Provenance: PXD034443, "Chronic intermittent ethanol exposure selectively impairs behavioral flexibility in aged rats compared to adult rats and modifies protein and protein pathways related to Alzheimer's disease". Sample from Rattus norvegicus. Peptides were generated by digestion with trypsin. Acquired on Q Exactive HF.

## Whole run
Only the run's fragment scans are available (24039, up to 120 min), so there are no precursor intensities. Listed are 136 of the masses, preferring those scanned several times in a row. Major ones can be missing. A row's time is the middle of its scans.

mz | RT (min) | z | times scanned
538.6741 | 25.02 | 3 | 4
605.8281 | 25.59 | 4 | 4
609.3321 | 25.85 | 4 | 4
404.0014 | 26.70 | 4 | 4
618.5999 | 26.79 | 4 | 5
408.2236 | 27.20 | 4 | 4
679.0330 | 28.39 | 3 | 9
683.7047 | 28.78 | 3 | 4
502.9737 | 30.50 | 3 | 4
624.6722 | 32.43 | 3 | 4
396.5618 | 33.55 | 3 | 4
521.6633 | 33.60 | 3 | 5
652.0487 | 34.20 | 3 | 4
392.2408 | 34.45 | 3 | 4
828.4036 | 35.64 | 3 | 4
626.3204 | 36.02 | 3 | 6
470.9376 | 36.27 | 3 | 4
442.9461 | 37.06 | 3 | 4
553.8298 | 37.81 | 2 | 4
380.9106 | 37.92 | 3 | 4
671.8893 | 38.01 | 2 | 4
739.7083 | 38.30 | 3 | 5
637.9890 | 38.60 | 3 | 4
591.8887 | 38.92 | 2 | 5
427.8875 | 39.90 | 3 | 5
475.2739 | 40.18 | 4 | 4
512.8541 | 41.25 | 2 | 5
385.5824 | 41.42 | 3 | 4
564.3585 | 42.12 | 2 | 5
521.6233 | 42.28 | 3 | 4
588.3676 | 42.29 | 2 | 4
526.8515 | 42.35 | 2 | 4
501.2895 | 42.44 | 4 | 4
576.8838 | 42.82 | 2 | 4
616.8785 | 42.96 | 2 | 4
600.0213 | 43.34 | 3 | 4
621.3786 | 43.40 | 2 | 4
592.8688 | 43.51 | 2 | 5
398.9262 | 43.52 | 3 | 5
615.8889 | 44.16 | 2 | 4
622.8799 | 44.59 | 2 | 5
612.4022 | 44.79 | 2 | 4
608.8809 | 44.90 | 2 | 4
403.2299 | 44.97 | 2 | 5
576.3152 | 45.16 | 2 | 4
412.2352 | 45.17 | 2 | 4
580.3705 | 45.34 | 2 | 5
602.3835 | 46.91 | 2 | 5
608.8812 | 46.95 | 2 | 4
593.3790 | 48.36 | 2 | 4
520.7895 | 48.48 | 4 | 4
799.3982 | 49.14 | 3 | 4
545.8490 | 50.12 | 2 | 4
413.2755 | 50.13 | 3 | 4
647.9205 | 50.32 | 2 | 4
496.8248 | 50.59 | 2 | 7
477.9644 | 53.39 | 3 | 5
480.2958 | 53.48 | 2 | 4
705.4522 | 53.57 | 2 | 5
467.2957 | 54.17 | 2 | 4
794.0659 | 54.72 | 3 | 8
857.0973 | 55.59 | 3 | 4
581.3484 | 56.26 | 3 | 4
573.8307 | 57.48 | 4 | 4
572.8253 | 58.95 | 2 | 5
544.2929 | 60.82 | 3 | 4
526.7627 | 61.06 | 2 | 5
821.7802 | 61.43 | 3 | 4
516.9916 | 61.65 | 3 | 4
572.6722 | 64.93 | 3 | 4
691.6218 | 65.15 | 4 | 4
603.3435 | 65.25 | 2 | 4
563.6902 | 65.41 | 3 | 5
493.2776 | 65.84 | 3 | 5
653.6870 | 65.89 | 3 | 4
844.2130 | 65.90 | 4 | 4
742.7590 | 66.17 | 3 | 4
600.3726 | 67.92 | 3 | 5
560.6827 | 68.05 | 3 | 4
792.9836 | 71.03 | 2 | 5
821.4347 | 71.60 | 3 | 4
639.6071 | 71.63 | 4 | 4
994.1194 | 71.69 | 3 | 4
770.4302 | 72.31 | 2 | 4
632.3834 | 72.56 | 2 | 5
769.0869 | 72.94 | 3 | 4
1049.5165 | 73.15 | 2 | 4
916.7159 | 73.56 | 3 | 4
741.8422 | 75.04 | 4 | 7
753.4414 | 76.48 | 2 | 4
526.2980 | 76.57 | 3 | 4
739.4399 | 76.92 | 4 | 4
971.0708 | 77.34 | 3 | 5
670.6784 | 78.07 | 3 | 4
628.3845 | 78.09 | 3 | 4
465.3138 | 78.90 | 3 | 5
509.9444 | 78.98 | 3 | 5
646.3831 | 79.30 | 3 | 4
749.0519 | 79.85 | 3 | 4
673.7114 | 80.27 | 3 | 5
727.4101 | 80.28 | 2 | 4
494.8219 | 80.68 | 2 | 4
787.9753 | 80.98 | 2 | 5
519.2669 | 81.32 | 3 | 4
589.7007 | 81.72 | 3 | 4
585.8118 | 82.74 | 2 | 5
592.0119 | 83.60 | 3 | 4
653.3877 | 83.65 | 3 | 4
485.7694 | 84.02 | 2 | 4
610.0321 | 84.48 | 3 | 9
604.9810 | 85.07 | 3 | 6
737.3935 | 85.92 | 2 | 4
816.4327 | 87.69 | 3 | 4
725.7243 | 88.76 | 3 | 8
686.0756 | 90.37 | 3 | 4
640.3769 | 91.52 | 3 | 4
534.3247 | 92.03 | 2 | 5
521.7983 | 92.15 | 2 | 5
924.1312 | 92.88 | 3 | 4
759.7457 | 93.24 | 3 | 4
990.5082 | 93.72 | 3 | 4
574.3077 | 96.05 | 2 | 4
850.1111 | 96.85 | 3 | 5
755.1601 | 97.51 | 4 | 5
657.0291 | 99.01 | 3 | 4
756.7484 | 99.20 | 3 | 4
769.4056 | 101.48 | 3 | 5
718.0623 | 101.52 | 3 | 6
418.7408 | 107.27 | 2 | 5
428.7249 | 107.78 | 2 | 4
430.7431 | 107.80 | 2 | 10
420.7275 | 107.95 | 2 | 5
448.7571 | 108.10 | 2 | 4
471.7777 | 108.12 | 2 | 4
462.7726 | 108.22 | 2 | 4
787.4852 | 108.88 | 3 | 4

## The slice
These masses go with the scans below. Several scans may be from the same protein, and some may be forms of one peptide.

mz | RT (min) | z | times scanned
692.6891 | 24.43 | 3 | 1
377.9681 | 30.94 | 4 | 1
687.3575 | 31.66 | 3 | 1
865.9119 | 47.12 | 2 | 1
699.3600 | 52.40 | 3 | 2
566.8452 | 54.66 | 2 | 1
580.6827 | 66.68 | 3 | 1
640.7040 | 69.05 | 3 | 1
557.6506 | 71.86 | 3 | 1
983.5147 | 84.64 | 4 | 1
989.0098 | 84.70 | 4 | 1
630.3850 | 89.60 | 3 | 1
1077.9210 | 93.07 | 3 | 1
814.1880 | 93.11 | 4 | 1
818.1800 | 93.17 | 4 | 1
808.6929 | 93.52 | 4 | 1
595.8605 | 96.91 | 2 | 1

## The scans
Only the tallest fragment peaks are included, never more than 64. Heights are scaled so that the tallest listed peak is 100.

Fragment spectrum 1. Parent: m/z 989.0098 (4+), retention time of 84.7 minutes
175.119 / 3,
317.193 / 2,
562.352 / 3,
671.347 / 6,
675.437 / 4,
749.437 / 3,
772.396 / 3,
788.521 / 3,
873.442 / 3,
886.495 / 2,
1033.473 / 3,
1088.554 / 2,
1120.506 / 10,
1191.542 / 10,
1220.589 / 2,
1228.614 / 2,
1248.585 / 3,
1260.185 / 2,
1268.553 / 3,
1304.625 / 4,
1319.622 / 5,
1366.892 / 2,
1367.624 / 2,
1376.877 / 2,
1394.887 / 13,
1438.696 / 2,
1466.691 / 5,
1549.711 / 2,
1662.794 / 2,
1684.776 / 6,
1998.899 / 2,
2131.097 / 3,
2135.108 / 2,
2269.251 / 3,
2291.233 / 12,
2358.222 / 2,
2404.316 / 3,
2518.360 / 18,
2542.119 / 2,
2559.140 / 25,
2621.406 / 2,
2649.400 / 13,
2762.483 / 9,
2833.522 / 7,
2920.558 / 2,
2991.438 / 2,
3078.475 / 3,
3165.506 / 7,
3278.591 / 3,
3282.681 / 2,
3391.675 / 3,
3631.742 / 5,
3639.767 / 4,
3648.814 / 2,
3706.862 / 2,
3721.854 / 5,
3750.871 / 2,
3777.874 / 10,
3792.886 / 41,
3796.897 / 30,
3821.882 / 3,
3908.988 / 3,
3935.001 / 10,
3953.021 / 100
Best hit: [TMTpro]-SAVLISSK[TMTpro]PGC[Carbamidomethyl]FVAGADINMLASC[Carbamidomethyl]TTPQEAAR and a sodium ion in place of a proton (+21.982 Da), position not fixed by the fragments (0.90)
From: Trifunctional enzyme subunit alpha, mitochondrial (Hadha, Q64428)
What each peak is: precursor at 3953.021, y24 at 2559.140, b19 at 2518.360, b8 at 1394.887, b20 at 2649.400, b17 at 2291.233, y11 at 1191.542, y10 at 1120.506, b21 at 2762.483, y27 at 3165.506, b22 at 2833.522, y6 at 671.347, y12 at 1304.625, b4 at 675.437, y9 at 1033.473, y8 at 873.442, y29 at 3391.675, b18 at 2404.316, y28 at 3278.591, b3 at 562.352, y26 at 3078.475, b5 at 788.521, y7 at 772.396, y1 at 175.119, a8 at 1366.892, y19 at 1998.899, b8-H2O at 1376.877, a20 at 2621.406, b23 at 2920.558, y25 at 2991.438, y15 at 1662.794, y3 at 317.193, y24-NH3 at 2542.119, y14 at 1549.711, b26 at 3282.681

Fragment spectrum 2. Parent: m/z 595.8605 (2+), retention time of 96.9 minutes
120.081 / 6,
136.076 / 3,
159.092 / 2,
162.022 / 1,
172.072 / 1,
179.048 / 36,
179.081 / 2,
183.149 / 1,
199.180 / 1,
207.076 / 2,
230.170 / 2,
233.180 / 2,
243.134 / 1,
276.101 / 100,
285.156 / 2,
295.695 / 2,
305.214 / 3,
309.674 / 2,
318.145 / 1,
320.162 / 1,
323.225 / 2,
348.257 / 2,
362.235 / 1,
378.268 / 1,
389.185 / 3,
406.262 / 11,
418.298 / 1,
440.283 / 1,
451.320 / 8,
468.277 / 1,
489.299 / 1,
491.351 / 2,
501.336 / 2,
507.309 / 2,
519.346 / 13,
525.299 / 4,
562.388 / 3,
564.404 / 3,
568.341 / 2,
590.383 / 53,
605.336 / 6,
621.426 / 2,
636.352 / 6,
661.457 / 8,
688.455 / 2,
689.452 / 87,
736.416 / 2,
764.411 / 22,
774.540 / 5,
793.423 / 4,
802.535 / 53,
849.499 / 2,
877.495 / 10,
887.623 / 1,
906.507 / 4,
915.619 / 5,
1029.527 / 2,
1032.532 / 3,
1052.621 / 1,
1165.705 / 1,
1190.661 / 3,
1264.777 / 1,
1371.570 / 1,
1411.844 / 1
Best hit: [TMTpro]-TIAVLLPC[Carbamidomethyl] (0.99)
From: Ecm29 proteasome adaptor and scaffold (Ecpas, A0A8I6A123)
What each peak is: y2 at 276.101, b4 at 689.452, b5 at 802.535, b3 at 590.383, y1 at 179.048, b2 at 519.346, b1 at 406.262, a4 at 661.457, b6 at 915.619, a5 at 774.540, cleaved tag at 305.214, a3 at 562.388, y3 at 389.185, a2 at 491.351, b2-H2O at 501.336, a6 at 887.623, a1 at 378.268

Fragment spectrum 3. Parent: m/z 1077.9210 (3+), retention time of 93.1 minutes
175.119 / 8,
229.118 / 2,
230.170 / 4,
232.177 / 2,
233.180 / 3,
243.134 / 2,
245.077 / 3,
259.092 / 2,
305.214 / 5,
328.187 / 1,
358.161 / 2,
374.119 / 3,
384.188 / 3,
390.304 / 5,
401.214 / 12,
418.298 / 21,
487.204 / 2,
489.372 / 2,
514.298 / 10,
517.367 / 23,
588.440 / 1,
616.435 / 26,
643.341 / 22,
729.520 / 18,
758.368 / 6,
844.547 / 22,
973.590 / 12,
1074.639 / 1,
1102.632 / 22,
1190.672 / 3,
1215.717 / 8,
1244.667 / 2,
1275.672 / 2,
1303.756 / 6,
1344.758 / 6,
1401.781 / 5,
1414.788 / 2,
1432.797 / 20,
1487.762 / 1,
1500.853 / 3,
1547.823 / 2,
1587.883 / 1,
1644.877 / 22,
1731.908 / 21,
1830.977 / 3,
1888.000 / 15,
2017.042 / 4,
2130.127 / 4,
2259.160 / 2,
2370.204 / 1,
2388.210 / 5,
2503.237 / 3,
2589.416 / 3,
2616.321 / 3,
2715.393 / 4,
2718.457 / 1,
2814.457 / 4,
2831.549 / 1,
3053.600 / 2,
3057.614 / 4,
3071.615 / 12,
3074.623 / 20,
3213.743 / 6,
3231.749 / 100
Best hit: [TMTpro]-LVVLDEELEGVSPDELK[TMTpro]DELPER (0.99)
From: Glia maturation factor beta (Gmfb, Q63228)
What each peak is: precursor at 3231.749, b3 at 616.435, b2 at 517.367, y5 at 643.341, y11 at 1644.877, b5 at 844.547, b7 at 1102.632, y12 at 1731.908, b1 at 418.298, y9 at 1432.797, b4 at 729.520, y14 at 1888.000, b6 at 973.590, y3 at 401.214, y4 at 514.298, b8 at 1215.717, y1 at 175.119, b9 at 1344.758, y6 at 758.368, y8 at 1303.756, a1 at 390.304, y18 at 2388.210, cleaved tag at 305.214, b10 at 1401.781, y16 at 2130.127, b22 at 3057.614, y15 at 2017.042, y22 at 2814.457, y21 at 2715.393, y7 at 1190.672, y3-NH3 at 384.188, y13 at 1830.977, y20 at 2616.321, b18 at 2589.416, internal DEE at 374.119, internal DE at 245.077, b11 at 1500.853, y19 at 2503.237, internal LDEE at 487.204, y17 at 2259.160, y9-H2O at 1414.788, internal EE at 259.092, internal LDE at 358.161, y10 at 1547.823, a2 at 489.372, internal LD at 229.118, internal EL at 243.134, b19 at 2718.457, b20 at 2831.549, y18-H2O at 2370.204, internal VLD at 328.187, a7 at 1074.639, b12 at 1587.883, a3 at 588.440

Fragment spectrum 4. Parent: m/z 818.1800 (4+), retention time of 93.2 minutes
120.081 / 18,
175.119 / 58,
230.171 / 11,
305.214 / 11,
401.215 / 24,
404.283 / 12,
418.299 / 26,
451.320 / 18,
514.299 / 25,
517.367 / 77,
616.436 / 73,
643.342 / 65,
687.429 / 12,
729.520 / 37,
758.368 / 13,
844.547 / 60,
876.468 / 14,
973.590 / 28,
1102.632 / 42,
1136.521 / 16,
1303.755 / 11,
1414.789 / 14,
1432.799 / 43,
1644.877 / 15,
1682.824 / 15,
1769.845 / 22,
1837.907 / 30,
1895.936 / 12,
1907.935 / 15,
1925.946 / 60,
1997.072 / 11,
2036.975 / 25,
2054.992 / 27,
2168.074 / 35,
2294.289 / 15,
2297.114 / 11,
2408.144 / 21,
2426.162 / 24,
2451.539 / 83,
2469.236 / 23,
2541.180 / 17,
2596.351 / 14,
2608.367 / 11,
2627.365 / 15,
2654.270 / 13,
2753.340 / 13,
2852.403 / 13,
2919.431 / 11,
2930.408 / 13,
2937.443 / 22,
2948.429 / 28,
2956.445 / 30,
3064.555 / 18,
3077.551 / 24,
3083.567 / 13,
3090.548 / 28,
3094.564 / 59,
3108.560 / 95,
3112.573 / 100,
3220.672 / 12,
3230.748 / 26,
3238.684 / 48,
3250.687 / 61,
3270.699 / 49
Against scan 3, this peptide measures about 37.95 Da heavier. The peaks in common include that scan's b7, y1, y3, y4, y5, y6, y8 and y9. Moved by the same mass: that scan's b18 to 2627.365, y11 to 1682.824, y12 to 1769.845, y14 to 1925.946, y15 to 2054.992.
Best hit: [TMTpro]-LVVLDEELEGVSPDELK[TMTpro]DELPER with a calcium ion in place of two protons (+37.947 Da); the site is not settled (0.90)
From: Glia maturation factor beta (Gmfb, Q63228)
What each peak is: b2 at 517.367, b3 at 616.436, y5 at 643.342, b5 at 844.547, y14 at 1925.946, y1 at 175.119, y9 at 1432.799, b7 at 1102.632, b4 at 729.520, y16 at 2168.074, b14 at 1837.907, b6 at 973.590, y15 at 2054.992, b1 at 418.299, y4 at 514.299, y15-H2O at 2036.975, b22-H2O at 3077.551, y3 at 401.215, y18 at 2426.162, y12 at 1769.845, y18-H2O at 2408.144, y19 at 2541.180, y11 at 1682.824, b18 at 2627.365, y14-H2O at 1907.935, y9-H2O at 1414.789, y21 at 2753.340, y6 at 758.368, y22 at 2852.403, y20 at 2654.270, y8 at 1303.755, cleaved tag at 305.214, y17 at 2297.114

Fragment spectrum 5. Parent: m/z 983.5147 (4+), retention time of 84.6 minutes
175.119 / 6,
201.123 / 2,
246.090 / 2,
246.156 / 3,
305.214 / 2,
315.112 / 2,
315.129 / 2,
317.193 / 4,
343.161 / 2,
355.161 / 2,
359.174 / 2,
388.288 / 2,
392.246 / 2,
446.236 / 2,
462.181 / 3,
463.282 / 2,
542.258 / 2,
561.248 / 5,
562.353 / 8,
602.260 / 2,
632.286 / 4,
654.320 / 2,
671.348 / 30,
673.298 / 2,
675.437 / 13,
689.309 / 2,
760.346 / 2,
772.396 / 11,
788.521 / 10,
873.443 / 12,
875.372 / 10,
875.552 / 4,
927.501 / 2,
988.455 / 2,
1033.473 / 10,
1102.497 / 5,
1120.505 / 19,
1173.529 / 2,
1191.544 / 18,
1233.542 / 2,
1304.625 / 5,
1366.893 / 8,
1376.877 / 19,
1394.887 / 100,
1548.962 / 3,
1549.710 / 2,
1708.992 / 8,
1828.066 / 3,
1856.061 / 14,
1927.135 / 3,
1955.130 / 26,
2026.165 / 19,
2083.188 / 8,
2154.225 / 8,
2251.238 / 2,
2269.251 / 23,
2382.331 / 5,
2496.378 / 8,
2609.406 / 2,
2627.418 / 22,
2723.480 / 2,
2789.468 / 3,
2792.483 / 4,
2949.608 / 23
Against scan 1, this peptide measures about 21.98 Da lighter. The peaks in common include that scan's y6, y7, y8, y9, y10, y11, y12 and y14. Shifted by that mass: that scan's b17 to 2269.251, b18 to 2382.331, b19 to 2496.378, b20 to 2627.418.
Best hit: [TMTpro]-SAVLISSK[TMTpro]PGC[Carbamidomethyl]FVAGADINMLASC[Carbamidomethyl]TTPQEAAR (0.99)
From: Trifunctional enzyme subunit alpha, mitochondrial (Hadha, Q64428)
What each peak is: b8 at 1394.887, y6 at 671.348, b13 at 1955.130, b17 at 2269.251, b20 at 2627.418, y10 at 1120.505, b14 at 2026.165, b8-H2O at 1376.877, y11 at 1191.544, b12 at 1856.061, b4 at 675.437, y8 at 873.443, y7 at 772.396, b5 at 788.521, y9 at 1033.473, b19 at 2496.378, a8 at 1366.893, b16 at 2154.225, b11 at 1708.992, b3 at 562.353, b15 at 2083.188, y1 at 175.119, y12 at 1304.625, y10-H2O at 1102.497, b18 at 2382.331, internal PGC[Carbamidomethyl]FV at 561.248, internal PGC[Carbamidomethyl]FVA at 632.286, y3 at 317.193, b6 at 875.552, a13 at 1927.135, a12 at 1828.066, b10 at 1548.962, internal PGC[Carbamidomethyl]F at 462.181, y2 at 246.156, cleaved tag at 305.214, internal AGAD at 315.129, internal INM at 359.174, y11-H2O at 1173.529, b2 at 463.282, internal PGC[Carbamidomethyl] at 315.112, internal NM at 246.090, y6-NH3 at 654.320, y14 at 1549.710, b21-NH3 at 2723.480, internal IS at 201.123, internal PQE at 355.161, b17-H2O at 2251.238, y4 at 446.236, b1 at 392.246, internal DIN at 343.161, b20-H2O at 2609.406

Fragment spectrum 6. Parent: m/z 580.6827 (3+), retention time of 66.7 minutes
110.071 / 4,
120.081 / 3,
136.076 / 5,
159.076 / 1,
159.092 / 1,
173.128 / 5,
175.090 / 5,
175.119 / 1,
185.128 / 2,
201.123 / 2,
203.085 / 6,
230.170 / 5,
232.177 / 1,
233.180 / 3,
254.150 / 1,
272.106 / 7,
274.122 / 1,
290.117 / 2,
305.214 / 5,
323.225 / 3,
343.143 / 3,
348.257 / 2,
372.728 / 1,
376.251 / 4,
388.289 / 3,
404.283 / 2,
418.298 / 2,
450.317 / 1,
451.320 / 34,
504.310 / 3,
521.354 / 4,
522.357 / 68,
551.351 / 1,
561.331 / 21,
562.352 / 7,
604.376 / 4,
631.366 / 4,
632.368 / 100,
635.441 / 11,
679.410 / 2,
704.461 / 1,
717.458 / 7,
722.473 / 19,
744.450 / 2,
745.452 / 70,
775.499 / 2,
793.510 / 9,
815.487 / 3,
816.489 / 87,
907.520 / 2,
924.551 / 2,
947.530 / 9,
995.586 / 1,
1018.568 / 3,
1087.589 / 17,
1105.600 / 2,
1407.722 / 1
Best hit: [TMTpro]-AQGAIAMASIAK[TMTpro] (0.99)
From: Ecm29 proteasome adaptor and scaffold (Ecpas, A0A8I6A123)
What each peak is: b4 at 632.368, b6 at 816.489, b5 at 745.452, y2 at 522.357, y1 at 451.320, b3 at 561.331, y4 at 722.473, b9-H2O at 1087.589, y3 at 635.441, b7 at 947.530, y5 at 793.510, internal MAS-H2O at 272.106, a5 at 717.458, internal AM at 203.085, cleaved tag at 305.214, internal AM-CO at 175.090, internal SI-CO at 173.128, b1 at 376.251, a4 at 604.376, b2 at 504.310, b8 at 1018.568, y6 at 924.551, b9 at 1105.600, a1 at 348.257, y5-H2O at 775.499, internal SI at 201.123, y6-NH3 at 907.520, internal AI at 185.128, internal MAS at 290.117, y4-H2O at 704.461, internal AS at 159.076, y7 at 995.586, internal AMA at 274.122

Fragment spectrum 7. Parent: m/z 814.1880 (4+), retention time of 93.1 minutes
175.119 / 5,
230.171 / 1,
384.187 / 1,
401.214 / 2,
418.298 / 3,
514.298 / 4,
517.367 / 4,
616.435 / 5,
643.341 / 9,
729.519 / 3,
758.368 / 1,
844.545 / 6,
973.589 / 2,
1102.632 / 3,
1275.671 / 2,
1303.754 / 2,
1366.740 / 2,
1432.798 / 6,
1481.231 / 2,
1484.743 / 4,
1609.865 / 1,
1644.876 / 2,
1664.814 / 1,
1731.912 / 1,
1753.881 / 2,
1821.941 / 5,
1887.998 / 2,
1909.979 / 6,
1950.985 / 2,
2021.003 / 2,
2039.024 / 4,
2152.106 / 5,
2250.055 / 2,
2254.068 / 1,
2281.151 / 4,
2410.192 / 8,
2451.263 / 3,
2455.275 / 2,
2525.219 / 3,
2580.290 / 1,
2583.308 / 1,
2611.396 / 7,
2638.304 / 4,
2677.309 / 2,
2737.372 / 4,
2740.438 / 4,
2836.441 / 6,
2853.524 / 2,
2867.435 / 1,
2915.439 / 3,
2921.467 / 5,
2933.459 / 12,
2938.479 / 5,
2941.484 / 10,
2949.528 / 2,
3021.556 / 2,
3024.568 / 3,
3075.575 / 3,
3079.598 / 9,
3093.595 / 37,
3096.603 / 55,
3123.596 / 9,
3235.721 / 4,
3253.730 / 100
Relative to scan 3, the neutral mass is about 21.98 Da heavier. Shared peaks include scan 3's y4, y5, y6, y8, y9, y11, y12 and y14. Moved by the same mass: that scan's b9 to 1366.740, b12 to 1609.865, b18 to 2611.396, b19 to 2740.438, b20 to 2853.524.
Best hit: [TMTpro]-LVVLDEELEGVSPDELK[TMTpro]DELPER and a sodium ion in place of a proton (+21.982 Da), position not fixed by the fragments (0.90)
From: Glia maturation factor beta (Gmfb, Q63228)
What each peak is: precursor at 3253.730, b22 at 3079.598, y5 at 643.341, y18 at 2410.192, b18 at 2611.396, b5 at 844.545, y22 at 2836.441, y9 at 1432.798, b14 at 1821.941, y1 at 175.119, y16 at 2152.106, b3 at 616.435, y21 at 2737.372, b19 at 2740.438, y15 at 2039.024, y4 at 514.298, y20 at 2638.304, b2 at 517.367, y17 at 2281.151, y19 at 2525.219, b7 at 1102.632, b4 at 729.519, b1 at 418.298, y3 at 401.214, b6 at 973.589, b20 at 2853.524, y14 at 1887.998, y11 at 1644.876, y8 at 1303.754, b15 at 1950.985, b9 at 1366.740, y15-H2O at 2021.003, y3-NH3 at 384.187, y6 at 758.368, b12 at 1609.865, y12 at 1731.912

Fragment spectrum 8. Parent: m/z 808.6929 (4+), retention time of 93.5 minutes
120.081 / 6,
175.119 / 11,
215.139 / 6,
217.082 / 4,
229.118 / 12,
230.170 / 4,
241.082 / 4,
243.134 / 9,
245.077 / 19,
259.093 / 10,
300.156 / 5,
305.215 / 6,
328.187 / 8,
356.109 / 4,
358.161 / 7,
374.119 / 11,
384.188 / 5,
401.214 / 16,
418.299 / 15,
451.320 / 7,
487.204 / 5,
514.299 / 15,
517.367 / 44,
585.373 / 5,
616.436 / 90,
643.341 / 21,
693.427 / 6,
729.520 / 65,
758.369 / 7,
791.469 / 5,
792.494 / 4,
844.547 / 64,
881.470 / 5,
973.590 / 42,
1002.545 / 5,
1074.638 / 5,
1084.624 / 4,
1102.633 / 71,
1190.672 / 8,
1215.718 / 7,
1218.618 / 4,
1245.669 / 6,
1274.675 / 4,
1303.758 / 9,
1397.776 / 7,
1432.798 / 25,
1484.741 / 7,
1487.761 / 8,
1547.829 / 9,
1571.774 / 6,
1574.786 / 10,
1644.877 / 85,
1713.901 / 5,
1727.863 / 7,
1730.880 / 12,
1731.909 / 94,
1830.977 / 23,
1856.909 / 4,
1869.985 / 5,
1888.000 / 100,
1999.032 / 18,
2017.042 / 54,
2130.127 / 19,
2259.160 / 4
Same neutral mass as scan 3, at another charge and at about the same time. Recurring here: scan 3's y10, y11, y12, y13, y14, y15, y16 and y17.
Best hit: [TMTpro]-LVVLDEELEGVSPDELK[TMTpro]DELPER (0.99)
From: Glia maturation factor beta (Gmfb, Q63228)
What each peak is: y14 at 1888.000, y12 at 1731.909, b3 at 616.436, y11 at 1644.877, b7 at 1102.633, b4 at 729.520, b5 at 844.547, y15 at 2017.042, b2 at 517.367, b6 at 973.590, y9 at 1432.798, y13 at 1830.977, y5 at 643.341, internal DE at 245.077, y16 at 2130.127, y15-H2O at 1999.032, y3 at 401.214, b1 at 418.299, y4 at 514.299, internal LD at 229.118, internal DEE at 374.119, y1 at 175.119, internal EE at 259.093, y10 at 1547.829, y8 at 1303.758, internal EL at 243.134, y7 at 1190.672, internal VLD at 328.187, y6 at 758.369, internal LDE at 358.161, b8 at 1215.718, internal EL-CO at 215.139, cleaved tag at 305.215, y12-H2O at 1713.901, internal LDEE at 487.204, y3-NH3 at 384.188, internal PDELK[TMTpro]D at 1002.545, internal LEG at 300.156, a7 at 1074.638, y14-H2O at 1869.985, internal EE-H2O at 241.082, internal DE-CO at 217.082, internal DEE-H2O at 356.109, b7-H2O at 1084.624, y17 at 2259.160

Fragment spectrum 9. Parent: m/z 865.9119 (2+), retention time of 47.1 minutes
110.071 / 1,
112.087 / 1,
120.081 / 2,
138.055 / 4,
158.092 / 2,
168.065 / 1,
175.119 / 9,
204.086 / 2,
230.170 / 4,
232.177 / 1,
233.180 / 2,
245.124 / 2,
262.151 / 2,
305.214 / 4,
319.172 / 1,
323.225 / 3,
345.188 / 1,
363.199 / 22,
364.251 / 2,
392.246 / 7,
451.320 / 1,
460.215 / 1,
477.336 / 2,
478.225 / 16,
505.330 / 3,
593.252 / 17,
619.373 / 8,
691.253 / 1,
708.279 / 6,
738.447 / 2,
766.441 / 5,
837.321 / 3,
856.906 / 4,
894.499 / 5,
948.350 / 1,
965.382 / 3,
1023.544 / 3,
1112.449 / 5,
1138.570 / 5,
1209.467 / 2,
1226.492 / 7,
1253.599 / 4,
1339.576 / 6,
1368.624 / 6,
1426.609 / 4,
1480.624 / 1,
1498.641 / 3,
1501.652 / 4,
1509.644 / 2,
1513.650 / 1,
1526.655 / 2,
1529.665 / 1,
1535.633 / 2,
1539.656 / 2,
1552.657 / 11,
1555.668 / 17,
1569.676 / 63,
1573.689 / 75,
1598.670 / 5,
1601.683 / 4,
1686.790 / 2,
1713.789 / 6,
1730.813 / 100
Best hit: [TMTpro]-SLNFQEDDDTSR (0.99)
From: Phosphorylated adapter RNA export protein (Phax, Q63068)
What each peak is: precursor at 1730.813, y3 at 363.199, y5 at 593.252, y4 at 478.225, y1 at 175.119, b3 at 619.373, b1 at 392.246, y10 at 1226.492, b9 at 1368.624, y11 at 1339.576, y6 at 708.279, b4 at 766.441, b5 at 894.499, y9 at 1112.449, b7 at 1138.570, cleaved tag at 305.214, b8 at 1253.599, precursor-H2O^2 at 856.906, b2 at 505.330, y8 at 965.382, y7 at 837.321, b6 at 1023.544, a4 at 738.447, y2-NH3 at 245.124, y2 at 262.151, y10-NH3 at 1209.467, y1-NH3 at 158.092, Imm-F at 120.081, a1 at 364.251, a2 at 477.336, y6-NH3 at 691.253, y4-H2O at 460.215, Imm-R-NH3 at 112.087, y3-H2O at 345.188, y8-NH3 at 948.350

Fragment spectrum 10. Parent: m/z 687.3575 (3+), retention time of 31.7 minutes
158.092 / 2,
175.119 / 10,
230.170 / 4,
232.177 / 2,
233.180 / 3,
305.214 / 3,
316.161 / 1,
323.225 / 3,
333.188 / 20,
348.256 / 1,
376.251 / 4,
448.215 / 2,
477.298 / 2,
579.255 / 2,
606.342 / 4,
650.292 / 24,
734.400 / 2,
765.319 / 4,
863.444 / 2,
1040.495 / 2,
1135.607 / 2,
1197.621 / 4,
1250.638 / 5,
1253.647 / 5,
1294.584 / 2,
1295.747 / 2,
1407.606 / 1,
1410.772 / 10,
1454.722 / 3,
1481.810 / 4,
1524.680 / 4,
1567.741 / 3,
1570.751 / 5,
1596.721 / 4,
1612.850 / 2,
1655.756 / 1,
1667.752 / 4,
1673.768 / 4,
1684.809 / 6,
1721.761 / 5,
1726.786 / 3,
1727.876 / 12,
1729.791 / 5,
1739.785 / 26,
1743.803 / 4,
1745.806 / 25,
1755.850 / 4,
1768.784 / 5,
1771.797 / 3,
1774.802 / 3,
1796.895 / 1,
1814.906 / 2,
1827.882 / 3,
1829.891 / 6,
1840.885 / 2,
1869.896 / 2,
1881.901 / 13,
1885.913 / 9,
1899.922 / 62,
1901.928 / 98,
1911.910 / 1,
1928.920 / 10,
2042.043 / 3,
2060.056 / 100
Best hit: [TMTpro]-ATEQEK[TMTpro]DAMDSAR (0.99)
From: Ecm29 proteasome adaptor and scaffold (Ecpas, A0A8I6A123)
What each peak is: precursor at 2060.056, y6 at 650.292, y3 at 333.188, b10 at 1727.876, b7 at 1410.772, y1 at 175.119, y12 at 1684.809, b1 at 376.251, b3 at 606.342, y7 at 765.319, y8 at 1197.621, b8 at 1481.810, cleaved tag at 305.214, y10 at 1454.722, b11 at 1814.906, b5 at 863.444, b4 at 734.400, b9 at 1612.850, y1-NH3 at 158.092, b2 at 477.298, y4 at 448.215, y5 at 579.255, b6 at 1295.747, a1 at 348.256, b11-H2O at 1796.895, y3-NH3 at 316.161

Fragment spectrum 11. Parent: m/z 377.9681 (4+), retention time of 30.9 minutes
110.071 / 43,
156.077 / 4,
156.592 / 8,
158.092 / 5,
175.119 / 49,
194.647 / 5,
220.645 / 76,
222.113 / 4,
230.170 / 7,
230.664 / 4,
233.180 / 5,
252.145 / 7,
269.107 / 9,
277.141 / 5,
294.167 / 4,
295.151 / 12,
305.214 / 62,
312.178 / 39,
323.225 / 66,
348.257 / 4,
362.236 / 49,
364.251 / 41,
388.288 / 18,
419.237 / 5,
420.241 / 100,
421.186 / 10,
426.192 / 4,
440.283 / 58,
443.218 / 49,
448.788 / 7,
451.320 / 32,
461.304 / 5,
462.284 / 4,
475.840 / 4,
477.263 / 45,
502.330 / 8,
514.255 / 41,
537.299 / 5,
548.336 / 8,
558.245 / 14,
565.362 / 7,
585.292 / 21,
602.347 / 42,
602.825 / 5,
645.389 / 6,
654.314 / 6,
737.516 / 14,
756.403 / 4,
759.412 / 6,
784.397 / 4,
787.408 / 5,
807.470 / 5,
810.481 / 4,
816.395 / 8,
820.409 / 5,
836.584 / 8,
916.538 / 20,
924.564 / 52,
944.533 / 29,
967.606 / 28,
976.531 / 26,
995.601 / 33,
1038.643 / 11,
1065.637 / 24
Best hit: [TMTpro]-K[TMTpro]EEAMHR (0.90)
From: RCG25779 (rCG_25779, A6I3I5)
What each peak is: cleaved tag at 305.214, y3 at 443.218, y1 at 175.119, Imm-H at 110.071, y4 at 514.255, y2 at 312.178, b3 at 995.601, a3 at 967.606, b1 at 737.516, y2-NH3 at 295.151, y2^2 at 156.592, y1-NH3 at 158.092, y3-NH3 at 426.192, y3^2 at 222.113, y2-H2O at 294.167

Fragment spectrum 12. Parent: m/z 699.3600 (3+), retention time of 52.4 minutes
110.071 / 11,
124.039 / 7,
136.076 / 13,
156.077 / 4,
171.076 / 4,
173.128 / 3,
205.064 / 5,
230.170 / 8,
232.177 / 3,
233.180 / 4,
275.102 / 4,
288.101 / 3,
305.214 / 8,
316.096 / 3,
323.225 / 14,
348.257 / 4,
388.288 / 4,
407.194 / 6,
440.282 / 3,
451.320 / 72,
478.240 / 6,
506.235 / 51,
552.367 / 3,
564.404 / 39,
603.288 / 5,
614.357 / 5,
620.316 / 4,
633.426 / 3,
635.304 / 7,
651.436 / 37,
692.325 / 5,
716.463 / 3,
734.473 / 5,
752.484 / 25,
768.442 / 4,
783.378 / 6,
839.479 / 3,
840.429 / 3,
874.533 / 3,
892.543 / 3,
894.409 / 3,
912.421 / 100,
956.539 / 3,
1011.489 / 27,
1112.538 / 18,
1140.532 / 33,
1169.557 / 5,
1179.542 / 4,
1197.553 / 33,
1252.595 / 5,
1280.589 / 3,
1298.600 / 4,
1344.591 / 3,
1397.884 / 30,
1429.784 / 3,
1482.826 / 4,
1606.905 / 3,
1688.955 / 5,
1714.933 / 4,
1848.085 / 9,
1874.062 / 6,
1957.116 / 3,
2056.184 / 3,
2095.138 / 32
Best hit: [Acetyl]-SYGRPPPDVEGM[Oxidation]TSLK[TMTpro] (0.99)
From: Serine/arginine-rich splicing factor 2 (Srsf2, Q6PDU1)
What each peak is: b8 at 912.421, y1 at 451.320, b4 at 506.235, y2 at 564.404, y3 at 651.436, b11 at 1197.553, b10 at 1140.532, b9 at 1011.489, y4 at 752.484, a10 at 1112.538, Imm-Y at 136.076, cleaved tag at 305.214, internal PPPDVE at 635.304, internal PPPD at 407.194, a4 at 478.240, y4-H2O at 734.473, internal GM[Oxidation] at 205.064, a11 at 1169.557, b5 at 603.288, b11-H2O at 1179.542, b2-H2O at 275.102, y6-CH4SO at 892.543, y3-H2O at 633.426, b12-CH4SO at 1280.589, y11-CH4SO at 1429.784, b8-H2O at 894.409, y6 at 956.539, b12 at 1344.591

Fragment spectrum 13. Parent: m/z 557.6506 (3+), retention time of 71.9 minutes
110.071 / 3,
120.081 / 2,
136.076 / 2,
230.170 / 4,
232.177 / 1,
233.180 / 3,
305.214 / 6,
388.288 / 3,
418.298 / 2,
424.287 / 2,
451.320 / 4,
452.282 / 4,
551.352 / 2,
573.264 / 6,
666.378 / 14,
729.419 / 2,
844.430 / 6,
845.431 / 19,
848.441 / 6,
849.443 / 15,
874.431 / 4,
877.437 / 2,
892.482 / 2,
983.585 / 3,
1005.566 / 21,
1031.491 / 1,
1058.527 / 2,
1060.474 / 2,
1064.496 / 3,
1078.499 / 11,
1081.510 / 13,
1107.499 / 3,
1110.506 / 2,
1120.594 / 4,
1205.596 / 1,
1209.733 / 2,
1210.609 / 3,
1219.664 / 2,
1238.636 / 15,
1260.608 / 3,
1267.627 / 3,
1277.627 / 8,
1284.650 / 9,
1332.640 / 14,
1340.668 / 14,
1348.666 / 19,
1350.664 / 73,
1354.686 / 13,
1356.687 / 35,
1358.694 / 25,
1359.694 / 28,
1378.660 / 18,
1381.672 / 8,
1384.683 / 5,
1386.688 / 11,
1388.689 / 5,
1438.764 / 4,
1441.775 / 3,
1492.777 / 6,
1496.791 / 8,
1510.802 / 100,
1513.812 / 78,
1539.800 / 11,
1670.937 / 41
Best hit: no confident match

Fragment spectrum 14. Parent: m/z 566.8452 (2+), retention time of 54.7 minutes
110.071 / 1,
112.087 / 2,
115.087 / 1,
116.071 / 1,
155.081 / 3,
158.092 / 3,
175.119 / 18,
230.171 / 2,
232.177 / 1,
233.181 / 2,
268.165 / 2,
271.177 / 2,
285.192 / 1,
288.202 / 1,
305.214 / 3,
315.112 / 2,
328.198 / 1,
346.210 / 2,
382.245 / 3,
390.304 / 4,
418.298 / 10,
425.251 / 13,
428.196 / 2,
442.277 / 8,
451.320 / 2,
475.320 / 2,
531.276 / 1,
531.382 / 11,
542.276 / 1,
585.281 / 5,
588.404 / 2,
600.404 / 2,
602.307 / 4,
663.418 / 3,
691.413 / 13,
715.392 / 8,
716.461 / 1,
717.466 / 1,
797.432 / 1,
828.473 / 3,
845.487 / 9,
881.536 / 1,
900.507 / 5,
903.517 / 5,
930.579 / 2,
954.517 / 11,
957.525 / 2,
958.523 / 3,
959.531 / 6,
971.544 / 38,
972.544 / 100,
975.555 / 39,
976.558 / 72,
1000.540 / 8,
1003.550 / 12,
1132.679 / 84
Best hit: [TMTpro]-IIC[Carbamidomethyl]PGLR (0.90); or [TMTpro]-LLC[Carbamidomethyl]PGLR (0.05)
I/L variants: identical fragment masses.
From: Diacylglycerol kinase (Dgkh, D3ZSZ6)
What each peak is for the leading candidate: precursor at 1132.679, y1 at 175.119, y4-NH3 at 425.251, b3 at 691.413, b2 at 531.382, b1 at 418.298, b5 at 845.487, y6 at 715.392, y4 at 442.277, y5-NH3 at 585.281, a1 at 390.304, y5 at 602.307, cleaved tag at 305.214, y1-NH3 at 158.092, a3 at 663.418, internal PGL at 268.165, internal C[Carbamidomethyl]PG at 315.112, internal IC[Carbamidomethyl]PG at 428.196, Imm-R-NH3 at 112.087, y2-NH3 at 271.177, y2 at 288.202, y3-NH3 at 328.198

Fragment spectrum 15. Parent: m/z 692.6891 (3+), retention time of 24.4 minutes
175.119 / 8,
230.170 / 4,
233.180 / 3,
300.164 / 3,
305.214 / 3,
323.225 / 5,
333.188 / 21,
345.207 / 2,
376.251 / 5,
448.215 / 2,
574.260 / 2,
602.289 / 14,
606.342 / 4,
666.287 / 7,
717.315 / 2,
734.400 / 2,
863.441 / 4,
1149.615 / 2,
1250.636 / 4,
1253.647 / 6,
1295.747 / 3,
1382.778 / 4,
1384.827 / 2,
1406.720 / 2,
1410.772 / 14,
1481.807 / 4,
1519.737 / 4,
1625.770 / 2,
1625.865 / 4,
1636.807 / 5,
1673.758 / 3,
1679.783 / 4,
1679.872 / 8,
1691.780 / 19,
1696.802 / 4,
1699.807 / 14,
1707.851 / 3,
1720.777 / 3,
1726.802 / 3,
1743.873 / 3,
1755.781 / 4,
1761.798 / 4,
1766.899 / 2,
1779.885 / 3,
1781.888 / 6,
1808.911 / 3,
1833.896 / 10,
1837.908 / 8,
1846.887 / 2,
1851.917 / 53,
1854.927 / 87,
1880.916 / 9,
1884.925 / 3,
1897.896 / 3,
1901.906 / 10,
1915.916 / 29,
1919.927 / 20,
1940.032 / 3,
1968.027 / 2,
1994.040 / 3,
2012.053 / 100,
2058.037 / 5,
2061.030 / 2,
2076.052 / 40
Relative to scan 10, the neutral mass is about 15.99 Da heavier. Recurring here: scan 10's b4, b5, b6, b7, b8, y1, y3 and y4. Moved by the same mass: scan 10's b10 to 1743.873, y6 to 666.287.
Best hit: [TMTpro]-ATEQEK[TMTpro]DAM[Oxidation]DSAR (0.90)
From: Ecm29 proteasome adaptor and scaffold (Ecpas, A0A8I6A123)
What each peak is: precursor at 2076.052, y3 at 333.188, y6-CH4SO at 602.289, b7 at 1410.772, b10-CH4SO at 1679.872, y1 at 175.119, y6 at 666.287, b1 at 376.251, y12-CH4SO at 1636.807, a7 at 1382.778, b8 at 1481.807, b3 at 606.342, b5 at 863.441, cleaved tag at 305.214, b6 at 1295.747, b12-NH3 at 1884.925, b10 at 1743.873, y8-CH4SO at 1149.615, b11-CH4SO at 1766.899, y7-CH4SO at 717.315, b4 at 734.400, y10-CH4SO at 1406.720, y4 at 448.215

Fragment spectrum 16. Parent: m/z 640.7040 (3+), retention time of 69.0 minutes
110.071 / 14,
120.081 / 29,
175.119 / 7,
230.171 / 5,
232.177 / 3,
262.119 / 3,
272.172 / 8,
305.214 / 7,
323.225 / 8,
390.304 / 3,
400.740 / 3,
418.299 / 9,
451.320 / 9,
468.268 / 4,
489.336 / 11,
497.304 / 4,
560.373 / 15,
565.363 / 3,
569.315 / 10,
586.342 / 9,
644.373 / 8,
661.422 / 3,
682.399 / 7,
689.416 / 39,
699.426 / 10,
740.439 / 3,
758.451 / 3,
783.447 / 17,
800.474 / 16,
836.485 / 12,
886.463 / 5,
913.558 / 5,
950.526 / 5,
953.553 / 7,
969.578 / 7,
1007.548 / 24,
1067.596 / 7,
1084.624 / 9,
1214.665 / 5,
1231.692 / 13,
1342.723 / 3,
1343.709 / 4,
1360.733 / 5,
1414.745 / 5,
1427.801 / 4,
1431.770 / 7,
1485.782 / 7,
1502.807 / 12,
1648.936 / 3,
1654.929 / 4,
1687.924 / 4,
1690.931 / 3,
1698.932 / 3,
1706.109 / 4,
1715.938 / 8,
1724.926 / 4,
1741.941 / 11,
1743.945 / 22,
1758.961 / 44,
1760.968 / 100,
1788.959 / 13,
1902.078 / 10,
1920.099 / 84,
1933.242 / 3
Best hit: [TMTpro]-LAAEFNGLTLTGRPR (0.99)
From: Ankyrin repeat domain-containing protein 34A (Ankrd34a, Q5BJT1)
What each peak is: precursor at 1920.099, b4 at 689.416, Imm-F at 120.081, b7 at 1007.548, y7-NH3 at 783.447, y7 at 800.474, b3 at 560.373, y11 at 1231.692, b5 at 836.485, y14 at 1502.807, b2 at 489.336, y6 at 699.426, y5-NH3 at 569.315, y5 at 586.342, b1 at 418.299, y10 at 1084.624, y2 at 272.172, y10-NH3 at 1067.596, y6-NH3 at 682.399, y9-NH3 at 953.553, y14-NH3 at 1485.782, y1 at 175.119, cleaved tag at 305.214, y13 at 1431.770, y11-NH3 at 1214.665, y13-NH3 at 1414.745, y8 at 913.558, y12 at 1360.733, b6 at 950.526, y4-NH3 at 468.268, y12-NH3 at 1343.709, b13 at 1648.936, internal FN at 262.119, y7^2 at 400.740, a4 at 661.422, y12-H2O at 1342.723, a1 at 390.304

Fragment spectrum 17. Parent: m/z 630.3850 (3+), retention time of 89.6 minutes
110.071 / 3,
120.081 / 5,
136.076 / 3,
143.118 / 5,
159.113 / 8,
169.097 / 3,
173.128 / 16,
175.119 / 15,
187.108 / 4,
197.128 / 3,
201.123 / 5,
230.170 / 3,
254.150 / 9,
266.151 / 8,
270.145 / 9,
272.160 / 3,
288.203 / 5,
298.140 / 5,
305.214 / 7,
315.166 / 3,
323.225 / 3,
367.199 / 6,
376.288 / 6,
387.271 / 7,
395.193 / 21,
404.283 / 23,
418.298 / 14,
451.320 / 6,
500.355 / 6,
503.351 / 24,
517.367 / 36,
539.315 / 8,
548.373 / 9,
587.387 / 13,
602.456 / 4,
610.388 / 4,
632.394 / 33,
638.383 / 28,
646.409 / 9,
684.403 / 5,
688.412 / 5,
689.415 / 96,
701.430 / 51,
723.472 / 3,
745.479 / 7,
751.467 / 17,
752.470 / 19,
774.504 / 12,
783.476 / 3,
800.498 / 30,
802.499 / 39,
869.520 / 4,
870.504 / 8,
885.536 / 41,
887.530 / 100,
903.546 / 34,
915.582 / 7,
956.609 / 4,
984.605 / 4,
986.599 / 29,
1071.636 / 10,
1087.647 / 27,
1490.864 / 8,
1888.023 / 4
Best hit: [TMTpro]-VVEGITVSVNSIVIR (0.99)
From: Similar to CG31653-PA, isoform CRA_a (Bltp3b, A6IFS5)
What each peak is: y8 at 887.530, b4 at 689.415, y6 at 701.430, b6-H2O at 885.536, b5 at 802.499, b6 at 903.546, b3 at 632.394, y7 at 800.498, y9 at 986.599, y10 at 1087.647, b2 at 503.351, b1 at 404.283, internal TV-CO at 173.128, y1 at 175.119, y5 at 587.387, a5 at 774.504, b8-H2O at 1071.636, internal GIT-H2O at 254.150, y8-NH3 at 870.504, internal VS-CO at 159.113, y3 at 387.271, cleaved tag at 305.214, a1 at 376.288, y4 at 500.355, y6-NH3 at 684.403, internal TV at 201.123, y2 at 288.203, y8-H2O at 869.520, internal VS at 187.108, b7-H2O at 984.605, internal NSI at 315.166, internal GIT at 272.160, y7-NH3 at 783.476, internal VS-H2O at 169.097

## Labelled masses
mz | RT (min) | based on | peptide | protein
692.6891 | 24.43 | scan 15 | [TMTpro]-ATEQEK[TMTpro]DAM[Oxidation]DSAR | Ecpas
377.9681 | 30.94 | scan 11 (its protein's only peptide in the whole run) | [TMTpro]-K[TMTpro]EEAMHR | RCG25779 (A6I3I5) (rests on one peptide)
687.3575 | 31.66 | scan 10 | [TMTpro]-ATEQEK[TMTpro]DAMDSAR | Ecpas
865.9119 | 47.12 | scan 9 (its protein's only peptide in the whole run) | [TMTpro]-SLNFQEDDDTSR | Phax (rests on one peptide)
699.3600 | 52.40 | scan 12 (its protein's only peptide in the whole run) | [Acetyl]-SYGRPPPDVEGM[Oxidation]TSLK[TMTpro] | Srsf2 (rests on one peptide)
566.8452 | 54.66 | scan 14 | [TMTpro]-IIC[Carbamidomethyl]PGLR | Dgkh
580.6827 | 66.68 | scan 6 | [TMTpro]-AQGAIAMASIAK[TMTpro] | Ecpas
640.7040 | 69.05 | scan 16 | [TMTpro]-LAAEFNGLTLTGRPR | Ankrd34a
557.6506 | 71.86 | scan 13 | no label | -
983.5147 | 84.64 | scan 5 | [TMTpro]-SAVLISSK[TMTpro]PGC[Carbamidomethyl]FVAGADINMLASC[Carbamidomethyl]TTPQEAAR | Hadha
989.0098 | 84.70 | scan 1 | [TMTpro]-SAVLISSK[TMTpro]PGC[Carbamidomethyl]FVAGADINMLASC[Carbamidomethyl]TTPQEAAR, carrying a sodium ion in place of a proton (+21.982 Da) at an undetermined site | Hadha
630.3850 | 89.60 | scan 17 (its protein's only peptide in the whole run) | [TMTpro]-VVEGITVSVNSIVIR | Bltp3b (rests on one peptide)
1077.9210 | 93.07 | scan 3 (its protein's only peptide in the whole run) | [TMTpro]-LVVLDEELEGVSPDELK[TMTpro]DELPER | Gmfb (rests on one peptide)
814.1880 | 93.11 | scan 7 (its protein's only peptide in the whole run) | [TMTpro]-LVVLDEELEGVSPDELK[TMTpro]DELPER, carrying a sodium ion in place of a proton (+21.982 Da) at an undetermined site | Gmfb (rests on one peptide)
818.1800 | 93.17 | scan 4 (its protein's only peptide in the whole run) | [TMTpro]-LVVLDEELEGVSPDELK[TMTpro]DELPER with a calcium ion in place of two protons (+37.947 Da); the site is not settled | Gmfb (rests on one peptide)
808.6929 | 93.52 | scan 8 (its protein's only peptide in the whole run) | [TMTpro]-LVVLDEELEGVSPDELK[TMTpro]DELPER | Gmfb (rests on one peptide)
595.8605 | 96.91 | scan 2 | [TMTpro]-TIAVLLPC[Carbamidomethyl] | Ecpas

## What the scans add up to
- Scans 2, 6, 10 and 15: 3 peptides of Ecm29 proteasome adaptor and scaffold (Ecpas, A0A8I6A123). These scans cover residues 1289-1296, 1358-1370 and 1584-1595 of its 1884 residues.